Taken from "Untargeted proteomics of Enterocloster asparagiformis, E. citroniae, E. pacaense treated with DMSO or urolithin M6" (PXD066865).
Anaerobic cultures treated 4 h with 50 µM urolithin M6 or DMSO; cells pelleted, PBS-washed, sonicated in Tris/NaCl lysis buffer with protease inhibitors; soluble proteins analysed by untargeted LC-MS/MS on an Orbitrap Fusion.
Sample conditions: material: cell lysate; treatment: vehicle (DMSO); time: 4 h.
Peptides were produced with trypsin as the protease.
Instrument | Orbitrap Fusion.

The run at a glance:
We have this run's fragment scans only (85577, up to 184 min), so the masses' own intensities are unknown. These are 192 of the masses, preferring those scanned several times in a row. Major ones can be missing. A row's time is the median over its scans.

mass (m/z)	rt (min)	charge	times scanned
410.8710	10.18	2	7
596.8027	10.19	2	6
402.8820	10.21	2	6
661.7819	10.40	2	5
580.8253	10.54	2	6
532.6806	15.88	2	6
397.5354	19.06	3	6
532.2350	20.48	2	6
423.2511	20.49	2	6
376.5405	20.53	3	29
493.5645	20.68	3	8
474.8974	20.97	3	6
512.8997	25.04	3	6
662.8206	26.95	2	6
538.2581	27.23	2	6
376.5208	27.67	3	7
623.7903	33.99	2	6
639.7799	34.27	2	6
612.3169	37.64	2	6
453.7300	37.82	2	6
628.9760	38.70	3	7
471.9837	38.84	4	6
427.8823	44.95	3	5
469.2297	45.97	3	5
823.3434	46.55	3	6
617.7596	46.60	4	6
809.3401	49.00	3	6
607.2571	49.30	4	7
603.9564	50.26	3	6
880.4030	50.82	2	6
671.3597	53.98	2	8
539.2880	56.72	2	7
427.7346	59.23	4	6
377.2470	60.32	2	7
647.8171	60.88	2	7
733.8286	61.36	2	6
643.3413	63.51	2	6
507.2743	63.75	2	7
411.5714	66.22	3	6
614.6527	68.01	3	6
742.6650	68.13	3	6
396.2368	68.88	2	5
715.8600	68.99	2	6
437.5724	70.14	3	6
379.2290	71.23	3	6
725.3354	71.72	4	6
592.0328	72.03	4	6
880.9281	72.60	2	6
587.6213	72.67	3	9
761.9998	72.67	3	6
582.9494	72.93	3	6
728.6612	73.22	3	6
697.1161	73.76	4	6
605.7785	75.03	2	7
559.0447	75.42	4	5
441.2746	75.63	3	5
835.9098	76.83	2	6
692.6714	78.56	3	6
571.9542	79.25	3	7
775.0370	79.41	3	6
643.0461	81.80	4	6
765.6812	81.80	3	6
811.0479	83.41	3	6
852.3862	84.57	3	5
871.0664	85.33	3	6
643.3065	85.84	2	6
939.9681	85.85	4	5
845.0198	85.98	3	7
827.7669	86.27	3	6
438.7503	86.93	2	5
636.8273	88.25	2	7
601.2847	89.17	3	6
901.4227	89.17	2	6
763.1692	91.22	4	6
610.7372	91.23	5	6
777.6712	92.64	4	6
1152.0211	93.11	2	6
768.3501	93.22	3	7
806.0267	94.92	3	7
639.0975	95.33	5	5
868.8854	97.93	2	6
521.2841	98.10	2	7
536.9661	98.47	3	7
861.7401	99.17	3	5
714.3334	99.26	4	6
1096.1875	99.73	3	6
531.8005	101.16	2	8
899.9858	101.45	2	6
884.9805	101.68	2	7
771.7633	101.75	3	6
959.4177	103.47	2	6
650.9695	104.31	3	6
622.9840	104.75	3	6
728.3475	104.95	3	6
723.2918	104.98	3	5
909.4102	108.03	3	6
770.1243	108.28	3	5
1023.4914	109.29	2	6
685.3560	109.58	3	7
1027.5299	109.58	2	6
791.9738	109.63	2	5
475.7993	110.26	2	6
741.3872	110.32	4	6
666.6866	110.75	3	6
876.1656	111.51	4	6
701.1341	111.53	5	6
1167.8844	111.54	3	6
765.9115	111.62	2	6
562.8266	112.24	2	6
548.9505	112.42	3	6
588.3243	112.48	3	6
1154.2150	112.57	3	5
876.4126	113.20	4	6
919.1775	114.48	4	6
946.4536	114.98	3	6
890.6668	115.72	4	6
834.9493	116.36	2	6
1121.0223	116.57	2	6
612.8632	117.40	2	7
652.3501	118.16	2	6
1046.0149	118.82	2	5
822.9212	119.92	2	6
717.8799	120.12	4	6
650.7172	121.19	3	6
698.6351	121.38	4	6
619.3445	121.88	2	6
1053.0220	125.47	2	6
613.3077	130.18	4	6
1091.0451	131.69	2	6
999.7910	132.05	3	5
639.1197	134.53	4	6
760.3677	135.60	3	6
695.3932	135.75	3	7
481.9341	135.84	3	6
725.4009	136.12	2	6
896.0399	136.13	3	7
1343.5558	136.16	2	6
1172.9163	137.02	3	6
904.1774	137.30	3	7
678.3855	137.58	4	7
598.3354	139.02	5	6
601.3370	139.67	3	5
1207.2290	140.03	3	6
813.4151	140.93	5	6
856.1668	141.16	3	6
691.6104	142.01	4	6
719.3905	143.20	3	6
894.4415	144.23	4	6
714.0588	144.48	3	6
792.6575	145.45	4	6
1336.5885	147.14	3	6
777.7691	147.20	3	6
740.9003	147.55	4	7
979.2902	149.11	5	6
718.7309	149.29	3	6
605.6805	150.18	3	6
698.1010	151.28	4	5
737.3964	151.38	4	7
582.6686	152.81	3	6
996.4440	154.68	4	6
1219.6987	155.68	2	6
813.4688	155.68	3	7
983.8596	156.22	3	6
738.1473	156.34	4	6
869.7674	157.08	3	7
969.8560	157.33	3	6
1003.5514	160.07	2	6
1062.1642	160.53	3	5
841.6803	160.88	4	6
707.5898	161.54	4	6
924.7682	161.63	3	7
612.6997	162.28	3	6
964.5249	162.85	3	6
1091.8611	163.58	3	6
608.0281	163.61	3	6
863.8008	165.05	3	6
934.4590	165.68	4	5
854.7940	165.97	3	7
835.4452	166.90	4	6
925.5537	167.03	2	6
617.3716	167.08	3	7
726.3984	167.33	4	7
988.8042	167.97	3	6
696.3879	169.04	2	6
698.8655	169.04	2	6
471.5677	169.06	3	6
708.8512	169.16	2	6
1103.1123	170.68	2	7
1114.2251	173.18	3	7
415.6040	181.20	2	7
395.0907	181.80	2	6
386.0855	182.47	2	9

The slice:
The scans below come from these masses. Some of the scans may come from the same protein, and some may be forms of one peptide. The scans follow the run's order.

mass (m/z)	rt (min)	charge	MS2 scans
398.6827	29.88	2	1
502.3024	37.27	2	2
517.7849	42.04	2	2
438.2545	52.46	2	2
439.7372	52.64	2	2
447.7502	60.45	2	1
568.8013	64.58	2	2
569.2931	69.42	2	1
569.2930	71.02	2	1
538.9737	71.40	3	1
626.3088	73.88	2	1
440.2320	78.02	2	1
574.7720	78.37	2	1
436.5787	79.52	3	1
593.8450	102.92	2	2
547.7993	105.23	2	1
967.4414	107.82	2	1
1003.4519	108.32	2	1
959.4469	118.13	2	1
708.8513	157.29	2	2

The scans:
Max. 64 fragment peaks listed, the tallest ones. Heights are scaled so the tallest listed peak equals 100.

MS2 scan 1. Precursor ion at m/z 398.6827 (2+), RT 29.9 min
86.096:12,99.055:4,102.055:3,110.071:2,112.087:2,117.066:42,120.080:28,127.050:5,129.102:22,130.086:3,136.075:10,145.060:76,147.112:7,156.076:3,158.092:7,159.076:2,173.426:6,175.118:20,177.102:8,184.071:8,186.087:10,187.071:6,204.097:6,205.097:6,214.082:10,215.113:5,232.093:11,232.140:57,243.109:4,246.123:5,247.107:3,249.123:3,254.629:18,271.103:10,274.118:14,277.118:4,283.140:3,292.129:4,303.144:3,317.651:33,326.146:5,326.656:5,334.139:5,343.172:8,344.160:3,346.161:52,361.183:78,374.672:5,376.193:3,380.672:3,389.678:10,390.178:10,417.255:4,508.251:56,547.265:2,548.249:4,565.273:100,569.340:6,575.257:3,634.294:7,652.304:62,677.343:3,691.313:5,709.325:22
Explained peaks:
m/z 175.118: y1
m/z 232.140: y2
m/z 361.183: y3
m/z 508.251: y4
m/z 254.629: y4²⁺
m/z 565.273: y5
m/z 283.140: y5²⁺
m/z 652.304: y6
m/z 326.656: y6²⁺
m/z 709.325: y7
m/z 145.060: b2
m/z 232.093: b3
m/z 158.092: y1-NH3
m/z 215.113: y2-NH3
m/z 343.172: y3-H2O
m/z 344.160: y3-NH3
m/z 547.265: y5-H2O
m/z 548.249: y5-NH3
m/z 634.294: y6-H2O
m/z 317.651: y6-H2O²⁺
m/z 691.313: y7-H2O
m/z 346.161: y7-H2O²⁺
m/z 127.050: b2-H2O
m/z 214.082: b3-H2O
m/z 271.103: b4-H2O
m/z 117.066: a2
m/z 204.097: a3
m/z 389.678: p-H2O²⁺
m/z 159.076: internal-EG-CO
m/z 177.102: internal-GF-CO
m/z 187.071: internal-EG
m/z 205.097: internal-GF
m/z 249.123: internal-FE-CO
m/z 274.118: internal-SGF-H2O
m/z 277.118: internal-FE
m/z 292.129: internal-SGF
m/z 334.139: internal-GFE
m/z 102.055: imm(E)
m/z 112.087: imm(R-NH3)
m/z 120.080: imm(F)
Peptide: SGSGFEGR (very high)

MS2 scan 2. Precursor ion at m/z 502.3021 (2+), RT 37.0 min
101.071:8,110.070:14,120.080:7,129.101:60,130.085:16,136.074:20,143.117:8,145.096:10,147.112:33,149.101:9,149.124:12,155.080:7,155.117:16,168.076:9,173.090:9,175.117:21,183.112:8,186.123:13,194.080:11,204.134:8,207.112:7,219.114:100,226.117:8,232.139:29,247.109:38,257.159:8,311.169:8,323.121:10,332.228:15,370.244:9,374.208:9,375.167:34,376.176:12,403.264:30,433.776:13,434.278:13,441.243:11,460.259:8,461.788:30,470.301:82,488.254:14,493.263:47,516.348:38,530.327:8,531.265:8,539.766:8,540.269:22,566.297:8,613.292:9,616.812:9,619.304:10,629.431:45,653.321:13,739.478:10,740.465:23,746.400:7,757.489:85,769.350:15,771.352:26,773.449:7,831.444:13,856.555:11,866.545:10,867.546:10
Explained peaks:
m/z 147.112: y1
m/z 332.228: y3
m/z 403.264: y4
m/z 516.348: y5
m/z 629.431: y6
m/z 757.489: y7
m/z 856.555: y8
m/z 247.109: b2
m/z 375.167: b3
m/z 488.254: b4
m/z 129.101: y1-H2O
m/z 130.085: y1-NH3
m/z 740.465: y7-NH3
m/z 183.112: b2-CH4SO
m/z 311.169: b3-CH4SO
m/z 219.114: a2
m/z 460.259: a4
m/z 470.301: p-CH4SO²⁺
m/z 257.159: internal-AGK
m/z 370.244: internal-IAGK
m/z 101.071: imm(Q)
Peptide: M[+15.9949]VQIIAGKK (very high)

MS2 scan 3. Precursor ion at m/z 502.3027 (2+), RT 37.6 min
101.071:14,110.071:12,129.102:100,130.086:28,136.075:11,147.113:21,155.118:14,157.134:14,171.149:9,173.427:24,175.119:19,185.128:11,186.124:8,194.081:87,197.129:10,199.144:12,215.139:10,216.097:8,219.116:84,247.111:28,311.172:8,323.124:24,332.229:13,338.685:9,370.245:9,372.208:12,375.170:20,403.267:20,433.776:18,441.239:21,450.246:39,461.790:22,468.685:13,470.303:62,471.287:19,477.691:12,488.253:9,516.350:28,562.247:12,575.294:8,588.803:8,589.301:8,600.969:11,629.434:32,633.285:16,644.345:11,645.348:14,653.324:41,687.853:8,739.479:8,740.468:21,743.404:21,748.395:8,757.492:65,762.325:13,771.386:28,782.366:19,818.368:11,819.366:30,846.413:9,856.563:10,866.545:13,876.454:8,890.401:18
Same precursor as scan 2. Shared peaks include that scan's b4, y1, y3, y4, y5, y6, y7 and y8.
Explained peaks:
m/z 147.113: y1
m/z 332.229: y3
m/z 403.267: y4
m/z 516.350: y5
m/z 629.434: y6
m/z 757.492: y7
m/z 856.563: y8
m/z 247.111: b2
m/z 375.170: b3
m/z 488.253: b4
m/z 129.102: y1-H2O
m/z 130.086: y1-NH3
m/z 740.468: y7-NH3
m/z 311.172: b3-CH4SO
m/z 219.116: a2
m/z 470.303: p-CH4SO²⁺
m/z 370.245: internal-IAGK
m/z 101.071: imm(Q)
Peptide: M[+15.9949]VQIIAGKK (very high)

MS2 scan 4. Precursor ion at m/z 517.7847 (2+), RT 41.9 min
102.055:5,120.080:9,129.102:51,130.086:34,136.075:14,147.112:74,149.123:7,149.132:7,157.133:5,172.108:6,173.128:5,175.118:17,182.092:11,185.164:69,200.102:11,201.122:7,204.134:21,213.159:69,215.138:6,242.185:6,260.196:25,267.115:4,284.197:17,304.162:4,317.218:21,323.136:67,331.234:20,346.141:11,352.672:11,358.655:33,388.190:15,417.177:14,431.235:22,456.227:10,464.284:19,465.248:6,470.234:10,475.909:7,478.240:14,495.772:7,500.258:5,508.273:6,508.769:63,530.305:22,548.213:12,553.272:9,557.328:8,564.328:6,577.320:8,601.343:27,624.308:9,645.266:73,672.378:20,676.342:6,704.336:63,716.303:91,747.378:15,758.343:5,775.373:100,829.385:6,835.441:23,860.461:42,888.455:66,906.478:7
Explained peaks:
m/z 147.112: y1
m/z 260.196: y2
m/z 331.234: y3
m/z 557.328: y5
m/z 478.240: b4
m/z 704.336: b6
m/z 352.672: b6²⁺
m/z 775.373: b7
m/z 388.190: b7²⁺
m/z 888.455: b8
m/z 129.102: y1-H2O
m/z 130.086: y1-NH3
m/z 242.185: y2-H2O
m/z 758.343: b7-NH3
m/z 676.342: a6
m/z 747.378: a7
m/z 860.461: a8
m/z 102.055: imm(E)
m/z 136.075: imm(Y)
Peptide: RGYTPEAIK (high)

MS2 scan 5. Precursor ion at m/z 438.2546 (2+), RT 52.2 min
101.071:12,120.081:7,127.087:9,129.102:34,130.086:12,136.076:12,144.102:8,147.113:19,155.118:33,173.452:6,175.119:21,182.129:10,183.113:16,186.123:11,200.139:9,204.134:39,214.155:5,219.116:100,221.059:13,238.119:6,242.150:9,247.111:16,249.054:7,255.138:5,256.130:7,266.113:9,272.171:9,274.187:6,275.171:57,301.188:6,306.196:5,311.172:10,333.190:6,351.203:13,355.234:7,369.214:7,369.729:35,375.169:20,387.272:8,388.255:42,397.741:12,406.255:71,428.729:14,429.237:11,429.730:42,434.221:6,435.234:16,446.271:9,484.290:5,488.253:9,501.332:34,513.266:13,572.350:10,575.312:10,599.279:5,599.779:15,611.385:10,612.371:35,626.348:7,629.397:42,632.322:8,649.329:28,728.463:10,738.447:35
Compared with scan 2, this peptide measures about 128.10 Da lighter. Shared peaks include scan 2's b2, b3, b4 and y1. Moved by the same mass: that scan's y3 to 204.134 (y2 here), y4 to 275.171 (y3 here), y5 to 388.255 (y4 here), y7 to 629.397 (y6 here), y8 to 728.463 (y7 here).
Explained peaks:
m/z 147.113: y1
m/z 204.134: y2
m/z 275.171: y3
m/z 388.255: y4
m/z 629.397: y6
m/z 728.463: y7
m/z 247.111: b2
m/z 375.169: b3
m/z 488.253: b4
m/z 129.102: y1-H2O
m/z 130.086: y1-NH3
m/z 186.123: y2-H2O
m/z 612.371: y6-NH3
m/z 183.113: b2-CH4SO
m/z 311.172: b3-CH4SO
m/z 219.116: a2
m/z 406.255: p-CH4SO²⁺
m/z 242.150: internal-IAG
m/z 355.234: internal-QII
m/z 101.071: imm(Q)
Peptide: M[+15.9949]VQIIAGK (very high)

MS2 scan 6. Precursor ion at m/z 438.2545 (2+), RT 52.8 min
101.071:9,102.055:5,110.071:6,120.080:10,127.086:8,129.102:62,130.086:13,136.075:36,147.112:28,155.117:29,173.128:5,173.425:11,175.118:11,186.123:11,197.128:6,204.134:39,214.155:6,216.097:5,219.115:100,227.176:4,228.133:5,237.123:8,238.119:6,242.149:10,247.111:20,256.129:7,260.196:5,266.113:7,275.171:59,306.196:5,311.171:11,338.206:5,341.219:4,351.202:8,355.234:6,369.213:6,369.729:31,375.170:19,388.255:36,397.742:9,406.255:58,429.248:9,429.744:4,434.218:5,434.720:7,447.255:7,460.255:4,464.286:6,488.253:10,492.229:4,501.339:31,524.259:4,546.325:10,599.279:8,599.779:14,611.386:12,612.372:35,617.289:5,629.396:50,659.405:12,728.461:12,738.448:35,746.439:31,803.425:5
Same precursor as scan 5. The peaks in common include scan 5's b3, b4, y1, y2, y3, y4, y6 and y7.
Explained peaks:
m/z 147.112: y1
m/z 204.134: y2
m/z 275.171: y3
m/z 388.255: y4
m/z 501.339: y5
m/z 629.396: y6
m/z 728.461: y7
m/z 247.111: b2
m/z 375.170: b3
m/z 488.253: b4
m/z 129.102: y1-H2O
m/z 130.086: y1-NH3
m/z 186.123: y2-H2O
m/z 612.372: y6-NH3
m/z 311.171: b3-CH4SO
m/z 219.115: a2
m/z 460.255: a4
m/z 406.255: p-CH4SO²⁺
m/z 429.248: p-H2O²⁺
m/z 429.744: p-NH3²⁺
m/z 214.155: internal-QI-CO
m/z 227.176: internal-II
m/z 228.133: internal-VQ
m/z 242.149: internal-QI
m/z 341.219: internal-VQI
m/z 355.234: internal-QII
m/z 101.071: imm(Q)
Peptide: M[+15.9949]VQIIAGK (very high)

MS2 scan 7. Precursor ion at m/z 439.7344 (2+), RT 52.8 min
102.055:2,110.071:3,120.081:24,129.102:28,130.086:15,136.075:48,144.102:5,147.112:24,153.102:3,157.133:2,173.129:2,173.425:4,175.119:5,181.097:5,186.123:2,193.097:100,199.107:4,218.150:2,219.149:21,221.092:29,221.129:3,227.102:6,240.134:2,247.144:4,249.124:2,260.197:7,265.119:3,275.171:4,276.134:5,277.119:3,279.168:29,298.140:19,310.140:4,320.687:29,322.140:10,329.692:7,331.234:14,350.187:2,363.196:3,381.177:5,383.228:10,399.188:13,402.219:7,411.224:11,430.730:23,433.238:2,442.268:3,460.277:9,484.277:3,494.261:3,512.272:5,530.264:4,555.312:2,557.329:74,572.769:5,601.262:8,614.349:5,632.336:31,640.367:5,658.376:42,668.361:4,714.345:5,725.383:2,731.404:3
Compared with scan 4, this peptide measures about 156.10 Da lighter. Shared peaks include scan 4's y1, y2, y3 and y5. Moved by the same mass: scan 4's b4 to 322.140 (b3 here).
Explained peaks:
m/z 147.112: y1
m/z 260.197: y2
m/z 331.234: y3
m/z 460.277: y4
m/z 557.329: y5
m/z 279.168: y5²⁺
m/z 658.376: y6
m/z 329.692: y6²⁺
m/z 411.224: y7²⁺
m/z 221.092: b2
m/z 322.140: b3
m/z 129.102: y1-H2O
m/z 130.086: y1-NH3
m/z 442.268: y4-H2O
m/z 640.367: y6-H2O
m/z 320.687: y6-H2O²⁺
m/z 402.219: y7-H2O²⁺
m/z 601.262: b6-H2O
m/z 714.345: b7-H2O
m/z 193.097: a2
m/z 430.730: p-H2O²⁺
m/z 181.097: internal-TP-H2O
m/z 199.107: internal-TP
m/z 227.102: internal-PE
m/z 265.119: internal-YT
m/z 298.140: internal-PEA
m/z 399.188: internal-TPEA
m/z 102.055: imm(E)
m/z 136.075: imm(Y)
Peptide: GYTPEAIK (very high)

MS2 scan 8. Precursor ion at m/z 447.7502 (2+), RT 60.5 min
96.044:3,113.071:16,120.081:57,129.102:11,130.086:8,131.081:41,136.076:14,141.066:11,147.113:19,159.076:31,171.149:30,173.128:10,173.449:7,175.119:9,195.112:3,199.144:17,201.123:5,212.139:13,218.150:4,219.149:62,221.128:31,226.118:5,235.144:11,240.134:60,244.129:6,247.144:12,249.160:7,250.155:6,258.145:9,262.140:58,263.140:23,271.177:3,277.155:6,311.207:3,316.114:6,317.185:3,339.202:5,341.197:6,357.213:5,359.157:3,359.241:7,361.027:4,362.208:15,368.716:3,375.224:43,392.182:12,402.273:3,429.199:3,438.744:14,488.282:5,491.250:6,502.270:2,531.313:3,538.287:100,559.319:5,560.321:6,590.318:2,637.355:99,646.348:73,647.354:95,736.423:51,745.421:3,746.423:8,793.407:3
Explained peaks:
m/z 147.113: y1
m/z 262.140: y2
m/z 375.224: y3
m/z 538.287: y4
m/z 637.355: y5
m/z 736.423: y6
m/z 368.716: y6²⁺
m/z 159.076: b2
m/z 258.145: b3
m/z 357.213: b4
m/z 129.102: y1-H2O
m/z 130.086: y1-NH3
m/z 244.129: y2-H2O
m/z 141.066: b2-H2O
m/z 240.134: b3-H2O
m/z 339.202: b4-H2O
m/z 502.270: b5-H2O
m/z 131.081: a2
m/z 438.744: p-H2O²⁺
m/z 171.149: internal-VV-CO
m/z 173.128: internal-TV-CO
m/z 199.144: internal-VV
m/z 201.123: internal-TV
m/z 235.144: internal-VY-CO
m/z 249.160: internal-YL-CO
m/z 263.140: internal-VY
m/z 277.155: internal-YL
m/z 362.208: internal-VVY
m/z 392.182: internal-YLD
m/z 491.250: internal-VYLD
m/z 136.076: imm(Y)
Peptide: GTVVYLDK (very high)
Probably co-isolated: FVSAEAIR, 2+, precursor 446.75. Ions: y1 175.119, b2 247.144, y3 359.241, y4 488.282, y5 559.319, y6 646.348, y7 745.421

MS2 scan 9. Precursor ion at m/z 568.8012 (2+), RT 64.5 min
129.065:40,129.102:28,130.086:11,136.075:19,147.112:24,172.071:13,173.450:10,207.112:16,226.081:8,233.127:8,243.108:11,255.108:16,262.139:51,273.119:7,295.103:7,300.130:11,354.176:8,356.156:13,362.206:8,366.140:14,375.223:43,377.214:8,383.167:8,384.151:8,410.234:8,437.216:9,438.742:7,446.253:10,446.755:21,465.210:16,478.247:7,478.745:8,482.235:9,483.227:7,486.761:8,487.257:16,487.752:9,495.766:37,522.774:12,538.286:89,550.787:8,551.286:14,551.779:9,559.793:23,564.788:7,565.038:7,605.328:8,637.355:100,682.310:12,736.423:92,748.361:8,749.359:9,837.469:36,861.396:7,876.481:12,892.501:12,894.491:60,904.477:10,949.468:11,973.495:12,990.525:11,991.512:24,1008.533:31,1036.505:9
Relative to scan 8, this peptide measures about 242.10 Da heavier. Shared peaks include scan 8's y1, y2, y3, y4, y5 and y6.
Explained peaks:
m/z 147.112: y1
m/z 262.139: y2
m/z 375.223: y3
m/z 538.286: y4
m/z 637.355: y5
m/z 736.423: y6
m/z 837.469: y7
m/z 894.491: y8
m/z 1008.533: y9
m/z 129.065: b2
m/z 243.108: b3
m/z 300.130: b4
m/z 129.102: y1-H2O
m/z 130.086: y1-NH3
m/z 410.234: y7-H2O²⁺
m/z 876.481: y8-H2O
m/z 438.742: y8-H2O²⁺
m/z 990.525: y9-H2O
m/z 991.512: y9-NH3
m/z 495.766: y9-H2O²⁺
m/z 226.081: b3-NH3
m/z 383.167: b5-H2O
m/z 384.151: b5-NH3
m/z 482.235: b6-H2O
m/z 559.793: p-H2O²⁺
m/z 172.071: internal-NG
m/z 255.108: internal-NGT-H2O
m/z 273.119: internal-NGT
m/z 362.206: internal-VVY
m/z 136.075: imm(Y)
Peptide: GANGTVVYLDK (very high)

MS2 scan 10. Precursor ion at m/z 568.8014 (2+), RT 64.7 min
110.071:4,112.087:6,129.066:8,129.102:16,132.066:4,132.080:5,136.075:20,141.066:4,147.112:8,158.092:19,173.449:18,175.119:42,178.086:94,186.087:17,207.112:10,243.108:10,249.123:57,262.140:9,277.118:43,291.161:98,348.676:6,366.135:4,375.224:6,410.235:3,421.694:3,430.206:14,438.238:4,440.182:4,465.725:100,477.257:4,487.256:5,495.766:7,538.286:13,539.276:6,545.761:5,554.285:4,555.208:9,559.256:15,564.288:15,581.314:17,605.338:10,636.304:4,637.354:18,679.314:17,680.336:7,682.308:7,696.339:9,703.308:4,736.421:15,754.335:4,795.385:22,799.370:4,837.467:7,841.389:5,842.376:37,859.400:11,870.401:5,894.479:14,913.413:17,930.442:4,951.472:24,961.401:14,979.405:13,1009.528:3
The same precursor as scan 9 and at about the same time. Recurring here: that scan's b3, y1, y2, y3, y4, y5, y6 and y7.
Explained peaks:
m/z 147.112: y1
m/z 262.140: y2
m/z 375.224: y3
m/z 538.286: y4
m/z 637.354: y5
m/z 736.421: y6
m/z 837.467: y7
m/z 129.066: b2
m/z 243.108: b3
m/z 129.102: y1-H2O
m/z 410.235: y7-H2O²⁺
m/z 495.766: y9-H2O²⁺
m/z 136.075: imm(Y)
Peptide: GANGTVVYLDK (very high)

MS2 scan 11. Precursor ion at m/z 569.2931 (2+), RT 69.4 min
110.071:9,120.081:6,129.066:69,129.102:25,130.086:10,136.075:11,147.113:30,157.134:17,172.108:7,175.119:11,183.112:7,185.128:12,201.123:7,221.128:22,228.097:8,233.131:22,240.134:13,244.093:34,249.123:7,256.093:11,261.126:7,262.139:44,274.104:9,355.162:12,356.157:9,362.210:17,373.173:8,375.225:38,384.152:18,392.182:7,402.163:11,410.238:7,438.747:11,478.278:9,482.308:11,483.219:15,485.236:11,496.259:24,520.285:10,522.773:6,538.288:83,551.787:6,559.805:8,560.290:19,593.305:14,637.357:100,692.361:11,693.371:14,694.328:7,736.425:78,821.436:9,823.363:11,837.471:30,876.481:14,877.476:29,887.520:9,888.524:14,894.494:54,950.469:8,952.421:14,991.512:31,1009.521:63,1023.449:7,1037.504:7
Against scan 10, this peptide measures about 0.98 Da heavier. Shared peaks include scan 10's b2, y1, y2, y3, y4, y5, y6 and y7. Moved by the same mass: that scan's b3 to 244.093.
Explained peaks:
m/z 147.113: y1
m/z 262.139: y2
m/z 375.225: y3
m/z 538.288: y4
m/z 637.357: y5
m/z 736.425: y6
m/z 837.471: y7
m/z 894.494: y8
m/z 1009.521: y9
m/z 129.066: b2
m/z 244.093: b3
m/z 402.163: b5
m/z 129.102: y1-H2O
m/z 130.086: y1-NH3
m/z 410.238: y7-H2O²⁺
m/z 876.481: y8-H2O
m/z 877.476: y8-NH3
m/z 438.747: y8-H2O²⁺
m/z 991.512: y9-H2O
m/z 496.259: y9-H2O²⁺
m/z 384.152: b5-H2O
m/z 483.219: b6-H2O
m/z 560.290: p-H2O²⁺
m/z 183.112: internal-TV-H2O
m/z 201.123: internal-TV
m/z 256.093: internal-N[+0.9840]GT-H2O
m/z 274.104: internal-N[+0.9840]GT
m/z 362.210: internal-VVY
m/z 373.173: internal-N[+0.9840]GTV
m/z 392.182: internal-YLD
m/z 136.075: imm(Y)
Peptide: GAN[+0.9840]GTVVYLDK (very high)

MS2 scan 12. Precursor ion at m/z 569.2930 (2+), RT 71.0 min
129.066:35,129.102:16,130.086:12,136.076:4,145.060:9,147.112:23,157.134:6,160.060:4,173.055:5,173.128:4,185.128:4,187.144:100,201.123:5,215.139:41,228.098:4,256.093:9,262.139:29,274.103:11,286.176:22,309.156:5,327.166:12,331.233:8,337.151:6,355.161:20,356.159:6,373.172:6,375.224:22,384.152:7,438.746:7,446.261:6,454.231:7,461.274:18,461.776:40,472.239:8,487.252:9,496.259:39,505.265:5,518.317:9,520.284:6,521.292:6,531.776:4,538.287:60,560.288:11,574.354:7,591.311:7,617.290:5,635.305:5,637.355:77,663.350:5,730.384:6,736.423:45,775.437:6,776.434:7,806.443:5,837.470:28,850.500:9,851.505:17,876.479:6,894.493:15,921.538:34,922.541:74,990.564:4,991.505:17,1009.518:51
Same precursor as scan 11, but 2 min later. Recurring here: scan 11's y2, y3, y4, y5, y6, y7, y8 and y9.
Explained peaks:
m/z 147.112: y1
m/z 262.139: y2
m/z 375.224: y3
m/z 538.287: y4
m/z 637.355: y5
m/z 736.423: y6
m/z 837.470: y7
m/z 894.493: y8
m/z 1009.518: y9
m/z 505.265: y9²⁺
m/z 129.066: b2
m/z 129.102: y1-H2O
m/z 130.086: y1-NH3
m/z 876.479: y8-H2O
m/z 438.746: y8-H2O²⁺
m/z 991.505: y9-H2O
m/z 496.259: y9-H2O²⁺
m/z 531.776: y10-H2O²⁺
m/z 384.152: b5-H2O
m/z 560.288: p-H2O²⁺
m/z 145.060: internal-N[+0.9840]G-CO
m/z 173.055: internal-N[+0.9840]G
m/z 173.128: internal-TV-CO
m/z 201.123: internal-TV
m/z 256.093: internal-N[+0.9840]GT-H2O
m/z 274.103: internal-N[+0.9840]GT
m/z 373.172: internal-N[+0.9840]GTV
m/z 136.076: imm(Y)
Peptide: GAN[+0.9840]GTVVYLDK (very high)

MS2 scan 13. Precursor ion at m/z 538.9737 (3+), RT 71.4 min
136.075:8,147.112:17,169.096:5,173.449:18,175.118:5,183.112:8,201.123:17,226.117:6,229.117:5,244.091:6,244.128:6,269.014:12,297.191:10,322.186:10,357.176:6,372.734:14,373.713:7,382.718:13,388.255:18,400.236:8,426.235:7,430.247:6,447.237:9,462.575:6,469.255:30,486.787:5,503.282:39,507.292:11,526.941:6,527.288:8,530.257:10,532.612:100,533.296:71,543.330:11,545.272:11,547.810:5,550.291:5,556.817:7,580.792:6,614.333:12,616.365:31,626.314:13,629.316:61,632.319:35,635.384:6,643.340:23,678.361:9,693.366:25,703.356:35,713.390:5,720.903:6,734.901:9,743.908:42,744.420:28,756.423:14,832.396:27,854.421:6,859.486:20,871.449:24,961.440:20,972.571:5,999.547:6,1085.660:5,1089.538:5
Explained peaks: no assignments
Peptide: no confident match
Some peaks fit a peptide that may have been co-isolated: EVKPAKEEAYFFR, 3+, precursor 538.62. Ions: y1 175.118, b2 229.117, y2 322.186, y3 469.255, y4 632.319, y5 703.356, y6 832.396, y7 961.440, y8 1089.538

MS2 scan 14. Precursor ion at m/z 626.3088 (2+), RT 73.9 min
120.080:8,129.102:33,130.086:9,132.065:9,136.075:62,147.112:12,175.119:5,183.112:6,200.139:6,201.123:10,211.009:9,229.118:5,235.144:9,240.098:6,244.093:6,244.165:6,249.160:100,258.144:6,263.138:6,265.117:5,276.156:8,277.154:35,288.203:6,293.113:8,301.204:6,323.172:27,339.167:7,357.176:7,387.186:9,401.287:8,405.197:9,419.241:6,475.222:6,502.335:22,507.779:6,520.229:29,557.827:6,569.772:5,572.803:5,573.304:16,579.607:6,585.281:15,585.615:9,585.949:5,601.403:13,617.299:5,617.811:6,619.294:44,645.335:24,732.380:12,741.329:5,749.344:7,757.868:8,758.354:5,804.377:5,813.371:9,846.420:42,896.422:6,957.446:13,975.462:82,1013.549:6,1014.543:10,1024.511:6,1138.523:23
Explained peaks:
m/z 147.112: y1
m/z 276.156: y2
m/z 405.197: y3
m/z 520.229: y4
m/z 619.294: y5
m/z 846.420: y7
m/z 975.462: y8
m/z 1138.523: y9
m/z 569.772: y9²⁺
m/z 277.154: b2
m/z 129.102: y1-H2O
m/z 130.086: y1-NH3
m/z 258.144: y2-H2O
m/z 387.186: y3-H2O
m/z 957.446: y8-H2O
m/z 249.160: a2
m/z 617.299: p-H2O²⁺
m/z 244.093: internal-EN
m/z 265.117: internal-YE-CO
m/z 293.113: internal-YE
m/z 339.167: internal-ENI-H2O
m/z 357.176: internal-ENI
m/z 136.075: imm(Y)
Peptide: LYENIVDEEK (very high)

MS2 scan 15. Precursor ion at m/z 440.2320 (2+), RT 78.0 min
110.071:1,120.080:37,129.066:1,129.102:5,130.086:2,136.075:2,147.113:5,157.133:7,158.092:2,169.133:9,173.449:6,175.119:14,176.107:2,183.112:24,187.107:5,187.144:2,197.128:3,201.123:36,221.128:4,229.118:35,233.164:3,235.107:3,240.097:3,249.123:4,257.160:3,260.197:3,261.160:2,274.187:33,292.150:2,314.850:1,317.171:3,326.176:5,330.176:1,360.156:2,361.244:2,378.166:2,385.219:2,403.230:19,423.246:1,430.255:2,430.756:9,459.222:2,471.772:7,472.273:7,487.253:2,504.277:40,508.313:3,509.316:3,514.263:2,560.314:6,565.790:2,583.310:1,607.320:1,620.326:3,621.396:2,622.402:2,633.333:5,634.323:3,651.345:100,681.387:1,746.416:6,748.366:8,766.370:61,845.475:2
Explained peaks: no assignments
Peptide: none found

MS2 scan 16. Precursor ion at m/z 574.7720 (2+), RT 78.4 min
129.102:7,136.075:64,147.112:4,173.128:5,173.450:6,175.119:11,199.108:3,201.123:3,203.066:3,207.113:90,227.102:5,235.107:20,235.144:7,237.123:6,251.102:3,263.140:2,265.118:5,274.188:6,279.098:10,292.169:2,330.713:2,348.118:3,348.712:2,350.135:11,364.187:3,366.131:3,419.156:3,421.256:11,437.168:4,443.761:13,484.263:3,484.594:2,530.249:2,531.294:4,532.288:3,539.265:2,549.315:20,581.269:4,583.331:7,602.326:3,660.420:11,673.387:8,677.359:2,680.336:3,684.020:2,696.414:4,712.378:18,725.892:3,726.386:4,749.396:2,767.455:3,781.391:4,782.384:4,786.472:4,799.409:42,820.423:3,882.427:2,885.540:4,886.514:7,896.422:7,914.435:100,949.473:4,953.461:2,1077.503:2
Explained peaks:
m/z 175.119: y1
m/z 274.188: y2
m/z 421.256: y3
m/z 549.315: y4
m/z 712.378: y5
m/z 799.409: y6
m/z 914.435: y7
m/z 1077.503: y8
m/z 235.107: b2
m/z 350.135: b3
m/z 437.168: b4
m/z 532.288: y4-NH3
m/z 782.384: y6-NH3
m/z 896.422: y7-H2O
m/z 530.249: y8-H2O²⁺
m/z 419.156: b4-H2O
m/z 207.113: a2
m/z 203.066: internal-DS
m/z 251.102: internal-SY
m/z 279.098: internal-YD
m/z 348.118: internal-YDS-H2O
m/z 366.131: internal-YDS
m/z 136.075: imm(Y)
Peptide: AYDSYQFVR (very high)

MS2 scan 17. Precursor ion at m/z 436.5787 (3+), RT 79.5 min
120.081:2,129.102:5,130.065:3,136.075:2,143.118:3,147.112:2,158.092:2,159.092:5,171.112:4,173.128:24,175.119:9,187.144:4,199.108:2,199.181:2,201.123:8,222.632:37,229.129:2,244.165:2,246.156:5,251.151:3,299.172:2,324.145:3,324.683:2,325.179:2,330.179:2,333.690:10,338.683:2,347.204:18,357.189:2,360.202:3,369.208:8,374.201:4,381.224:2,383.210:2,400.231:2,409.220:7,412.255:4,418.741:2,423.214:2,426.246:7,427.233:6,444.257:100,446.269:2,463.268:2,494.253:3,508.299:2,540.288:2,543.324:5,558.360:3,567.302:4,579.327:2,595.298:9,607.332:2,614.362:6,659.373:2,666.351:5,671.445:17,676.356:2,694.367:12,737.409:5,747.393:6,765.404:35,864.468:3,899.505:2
Explained peaks:
m/z 175.119: y1
m/z 246.156: y2
m/z 347.204: y3
m/z 444.257: y4
m/z 222.632: y4²⁺
m/z 543.324: y5
m/z 614.362: y6
m/z 899.505: y8
m/z 409.220: b4
m/z 595.298: b5
m/z 694.367: b6
m/z 765.404: b7
m/z 383.210: b7²⁺
m/z 864.468: b8
m/z 567.302: b11²⁺
m/z 158.092: y1-NH3
m/z 229.129: y2-NH3
m/z 330.179: y3-NH3
m/z 426.246: y4-H2O
m/z 427.233: y4-NH3
m/z 299.172: y6-NH3²⁺
m/z 676.356: b6-H2O
m/z 338.683: b6-H2O²⁺
m/z 747.393: b7-H2O
m/z 374.201: b7-H2O²⁺
m/z 244.165: a3
m/z 381.224: a4
m/z 737.409: a7
m/z 143.118: internal-VA-CO
m/z 171.112: internal-VA
m/z 199.108: internal-PT
m/z 251.151: internal-IH
m/z 324.145: internal-HW
m/z 357.189: internal-WVA
m/z 423.214: internal-HWV
m/z 494.253: internal-HWVA
m/z 159.092: imm(W)
Peptide: GTIHWVAVPTAR (very high)

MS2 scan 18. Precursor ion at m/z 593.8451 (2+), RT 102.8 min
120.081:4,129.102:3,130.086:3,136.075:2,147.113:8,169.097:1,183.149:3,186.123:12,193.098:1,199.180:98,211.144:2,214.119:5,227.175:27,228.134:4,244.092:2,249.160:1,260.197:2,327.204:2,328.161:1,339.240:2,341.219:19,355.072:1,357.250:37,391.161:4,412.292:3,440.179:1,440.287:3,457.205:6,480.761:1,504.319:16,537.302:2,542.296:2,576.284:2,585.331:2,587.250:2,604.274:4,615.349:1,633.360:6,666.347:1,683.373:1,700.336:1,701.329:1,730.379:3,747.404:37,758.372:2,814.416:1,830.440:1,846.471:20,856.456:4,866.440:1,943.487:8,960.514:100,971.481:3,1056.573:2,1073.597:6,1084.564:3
Explained peaks:
m/z 147.113: y1
m/z 260.197: y2
m/z 357.250: y3
m/z 504.319: y4
m/z 633.360: y5
m/z 747.404: y6
m/z 846.471: y7
m/z 960.514: y8
m/z 480.761: y8²⁺
m/z 1073.597: y9
m/z 537.302: y9²⁺
m/z 227.175: b2
m/z 341.219: b3
m/z 440.287: b4
m/z 683.373: b6
m/z 830.440: b7
m/z 129.102: y1-H2O
m/z 130.086: y1-NH3
m/z 339.240: y3-H2O
m/z 615.349: y5-H2O
m/z 730.379: y6-NH3
m/z 943.487: y8-NH3
m/z 1056.573: y9-NH3
m/z 666.347: b6-NH3
m/z 199.180: a2
m/z 412.292: a4
m/z 585.331: p-NH3²⁺
m/z 183.149: internal-PI-CO
m/z 186.123: internal-NV-CO
m/z 211.144: internal-PI
m/z 214.119: internal-NV
m/z 228.134: internal-IN
m/z 244.092: internal-NE
m/z 327.204: internal-INV
m/z 328.161: internal-NVN
m/z 391.161: internal-NEF
m/z 457.205: internal-NVNE
m/z 120.081: imm(F)
Peptide: LINVNEFPIK (very high)

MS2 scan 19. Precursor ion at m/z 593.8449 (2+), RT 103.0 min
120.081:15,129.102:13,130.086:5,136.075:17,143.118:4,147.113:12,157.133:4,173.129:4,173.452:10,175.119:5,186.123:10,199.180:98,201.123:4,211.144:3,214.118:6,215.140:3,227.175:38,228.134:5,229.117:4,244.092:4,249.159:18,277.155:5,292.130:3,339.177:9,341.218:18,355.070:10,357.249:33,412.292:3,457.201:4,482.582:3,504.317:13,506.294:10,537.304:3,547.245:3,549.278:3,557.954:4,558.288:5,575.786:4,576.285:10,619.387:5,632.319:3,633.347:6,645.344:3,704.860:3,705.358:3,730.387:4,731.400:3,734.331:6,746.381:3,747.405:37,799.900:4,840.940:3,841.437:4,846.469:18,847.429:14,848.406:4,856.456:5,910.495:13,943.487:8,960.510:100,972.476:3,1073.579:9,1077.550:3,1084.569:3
Same precursor as scan 18 and at about the same time. Shared peaks include scan 18's b3, y1, y3, y4, y6, y7, y8 and y9²⁺.
Explained peaks:
m/z 147.113: y1
m/z 357.249: y3
m/z 504.317: y4
m/z 747.405: y6
m/z 846.469: y7
m/z 960.510: y8
m/z 537.304: y9²⁺
m/z 227.175: b2
m/z 341.218: b3
m/z 129.102: y1-H2O
m/z 130.086: y1-NH3
m/z 943.487: y8-NH3
m/z 199.180: a2
m/z 186.123: internal-NV-CO
m/z 211.144: internal-PI
m/z 214.118: internal-NV
m/z 228.134: internal-IN
m/z 244.092: internal-NE
m/z 457.201: internal-NVNE
m/z 120.081: imm(F)
Peptide: LINVNEFPIK (very high)

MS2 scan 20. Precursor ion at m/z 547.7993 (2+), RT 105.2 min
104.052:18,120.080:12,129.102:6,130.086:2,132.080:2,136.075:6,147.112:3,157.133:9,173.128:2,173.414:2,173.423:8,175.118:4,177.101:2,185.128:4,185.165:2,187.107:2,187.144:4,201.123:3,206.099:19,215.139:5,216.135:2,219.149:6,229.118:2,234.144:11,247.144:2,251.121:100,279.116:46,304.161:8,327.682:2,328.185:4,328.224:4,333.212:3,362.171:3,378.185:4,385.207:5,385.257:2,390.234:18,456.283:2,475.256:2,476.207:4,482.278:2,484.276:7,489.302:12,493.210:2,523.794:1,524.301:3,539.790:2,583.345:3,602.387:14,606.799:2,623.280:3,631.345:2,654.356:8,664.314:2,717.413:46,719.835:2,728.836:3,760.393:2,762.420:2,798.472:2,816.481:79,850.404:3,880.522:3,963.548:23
Explained peaks:
m/z 147.112: y1
m/z 234.144: y2
m/z 333.212: y3
m/z 390.234: y4
m/z 489.302: y5
m/z 602.387: y6
m/z 717.413: y7
m/z 816.481: y8
m/z 963.548: y9
m/z 482.278: y9²⁺
m/z 279.116: b2
m/z 378.185: b3
m/z 493.210: b4
m/z 129.102: y1-H2O
m/z 130.086: y1-NH3
m/z 216.135: y2-H2O
m/z 798.472: y8-H2O
m/z 251.121: a2
m/z 187.107: internal-VS
m/z 201.123: internal-DL-CO
m/z 219.149: internal-FV-CO
m/z 229.118: internal-DL
m/z 247.144: internal-FV
m/z 328.185: internal-VDL
m/z 362.171: internal-FVD
m/z 385.207: internal-DLVG
m/z 475.256: internal-FVDL
m/z 104.052: imm(M)
m/z 120.080: imm(F)
Peptide: MFVDLVGVSK (very high)

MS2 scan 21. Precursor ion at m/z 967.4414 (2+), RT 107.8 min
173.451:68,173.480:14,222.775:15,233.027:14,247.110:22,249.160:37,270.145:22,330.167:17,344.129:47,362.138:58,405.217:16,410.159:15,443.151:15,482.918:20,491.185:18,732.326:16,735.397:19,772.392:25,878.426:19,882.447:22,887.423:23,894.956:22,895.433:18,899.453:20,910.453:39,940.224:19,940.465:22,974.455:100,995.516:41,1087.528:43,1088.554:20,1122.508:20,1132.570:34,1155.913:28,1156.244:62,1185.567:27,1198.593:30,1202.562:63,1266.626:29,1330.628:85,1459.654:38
Explained peaks:
m/z 772.392: y6
m/z 887.423: y7
m/z 974.455: y8
m/z 1087.528: y9
m/z 1202.562: y10
m/z 1330.628: y12
m/z 1459.654: y13
m/z 362.138: b3
m/z 732.326: b7
m/z 910.453: y8-CH4SO
m/z 1266.626: y12-CH4SO
m/z 344.129: b3-H2O
m/z 491.185: internal-SC[+58.0055]LE
Peptide: LSC[+58.0055]LEGADISDTYM[+15.9949]TLK (high)

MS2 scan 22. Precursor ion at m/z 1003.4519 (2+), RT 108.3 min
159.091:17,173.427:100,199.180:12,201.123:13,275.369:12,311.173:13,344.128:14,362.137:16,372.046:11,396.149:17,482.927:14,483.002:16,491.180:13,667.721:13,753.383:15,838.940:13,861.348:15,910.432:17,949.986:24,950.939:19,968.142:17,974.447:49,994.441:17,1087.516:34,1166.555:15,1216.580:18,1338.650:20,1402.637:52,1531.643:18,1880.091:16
Explained peaks:
m/z 974.447: y8
m/z 1216.580: y10
m/z 1402.637: y12
m/z 201.123: b2
m/z 362.137: b3
m/z 344.128: b3-H2O
m/z 994.441: p-H2O²⁺
m/z 491.180: internal-SC[+58.0055]LE
Peptide: LSC[+58.0055]LEGEEISDTYM[+15.9949]TLK (high)

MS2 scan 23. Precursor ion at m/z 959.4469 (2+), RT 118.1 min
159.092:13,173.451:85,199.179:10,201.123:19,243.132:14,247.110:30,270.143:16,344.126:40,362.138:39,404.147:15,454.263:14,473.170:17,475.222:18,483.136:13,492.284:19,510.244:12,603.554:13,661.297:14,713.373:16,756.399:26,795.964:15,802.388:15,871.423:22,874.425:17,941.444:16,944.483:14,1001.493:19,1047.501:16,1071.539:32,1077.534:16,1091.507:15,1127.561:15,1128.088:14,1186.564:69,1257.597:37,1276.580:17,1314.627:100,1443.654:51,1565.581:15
Compared with scan 21, this peptide measures about 15.99 Da lighter. Shared peaks include that scan's b3. Shifted by that mass: that scan's y6 to 756.399, y7 to 871.423, y9 to 1071.539, y10 to 1186.564, y12 to 1314.627.
Explained peaks:
m/z 492.284: y4
m/z 756.399: y6
m/z 871.423: y7
m/z 1071.539: y9
m/z 1186.564: y10
m/z 1257.597: y11
m/z 1314.627: y12
m/z 1443.654: y13
m/z 201.123: b2
m/z 362.138: b3
m/z 475.222: b4
m/z 344.126: b3-H2O
m/z 243.132: internal-LE
m/z 404.147: internal-C[+58.0055]LE
Peptide: LSC[+58.0055]LEGADISDTYMTLK (high)

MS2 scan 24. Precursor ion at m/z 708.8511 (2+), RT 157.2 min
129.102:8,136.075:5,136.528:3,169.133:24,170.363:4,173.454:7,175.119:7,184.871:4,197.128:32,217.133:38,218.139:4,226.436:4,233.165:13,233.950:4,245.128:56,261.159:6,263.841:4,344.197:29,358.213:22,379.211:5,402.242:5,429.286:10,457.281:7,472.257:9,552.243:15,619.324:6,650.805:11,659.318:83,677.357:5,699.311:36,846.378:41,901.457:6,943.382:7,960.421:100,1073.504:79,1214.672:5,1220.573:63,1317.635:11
Explained peaks: no assignments
Peptide: unassigned

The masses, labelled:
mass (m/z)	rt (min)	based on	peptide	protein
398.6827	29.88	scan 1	SGSGFEGR	Glutamine--tRNA ligase (A0AA41K6L9)
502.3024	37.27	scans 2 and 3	M[+15.9949]VQIIAGKK	Twitching motility protein PilT (A0ABV1D4W4)
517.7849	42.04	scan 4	RGYTPEAIK	Glutamine--tRNA ligase (A0AA41K6L9)
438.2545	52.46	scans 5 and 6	M[+15.9949]VQIIAGK	Twitching motility protein PilT (A0ABV1D4W4)
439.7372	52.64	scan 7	GYTPEAIK	Glutamine--tRNA ligase (A0AA41K6L9)
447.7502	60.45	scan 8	GTVVYLDK	Twitching motility protein PilT (A0ABV1D4W4)
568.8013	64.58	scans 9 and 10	GANGTVVYLDK	Twitching motility protein PilT (A0ABV1D4W4)
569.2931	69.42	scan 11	GAN[+0.9840]GTVVYLDK	Twitching motility protein PilT (A0ABV1D4W4)
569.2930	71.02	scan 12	GAN[+0.9840]GTVVYLDK	Twitching motility protein PilT (A0ABV1D4W4)
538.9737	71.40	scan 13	unknown	-
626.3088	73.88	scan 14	LYENIVDEEK	Glutamine--tRNA ligase (A0AA41K6L9)
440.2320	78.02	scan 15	unknown	-
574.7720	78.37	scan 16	AYDSYQFVR	Glutamine--tRNA ligase (A0AA41K6L9)
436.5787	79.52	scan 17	GTIHWVAVPTAR	Glutamine--tRNA ligase (A0AA41K6L9)
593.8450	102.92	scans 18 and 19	LINVNEFPIK	Twitching motility protein PilT (A0ABV1D4W4)
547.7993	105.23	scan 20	MFVDLVGVSK	Glutamine--tRNA ligase (A0AA41K6L9)
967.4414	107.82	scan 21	LSC[+58.0055]LEGADISDTYM[+15.9949]TLK	a variant or close relative of Twitching motility protein PilT (A0ABV1D4W4)
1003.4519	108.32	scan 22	LSC[+58.0055]LEGEEISDTYM[+15.9949]TLK	Twitching motility protein PilT (A0ABV1D4W4)
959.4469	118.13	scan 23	LSC[+58.0055]LEGADISDTYMTLK	a variant or close relative of Twitching motility protein PilT (A0ABV1D4W4)
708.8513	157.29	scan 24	unknown	-

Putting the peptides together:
- Scans 1, 4, 7, 14, 16, 17 and 20: 7 peptides of Glutamine--tRNA ligase (ABID13_004409, A0AA41K6L9, Enterocloster citroniae). These scans cover residues 309-327, 454-461, 465-476, 482-491 and 524-532 of its 564 residues.
- Scans 2, 3, 5, 6, 8, 9, 10, 11, 12, 18, 19, 21, 22 and 23: 7 peptides of Twitching motility protein PilT (WMQ36_10645, A0ABV1D4W4, Enterocloster hominis) or of its close relatives.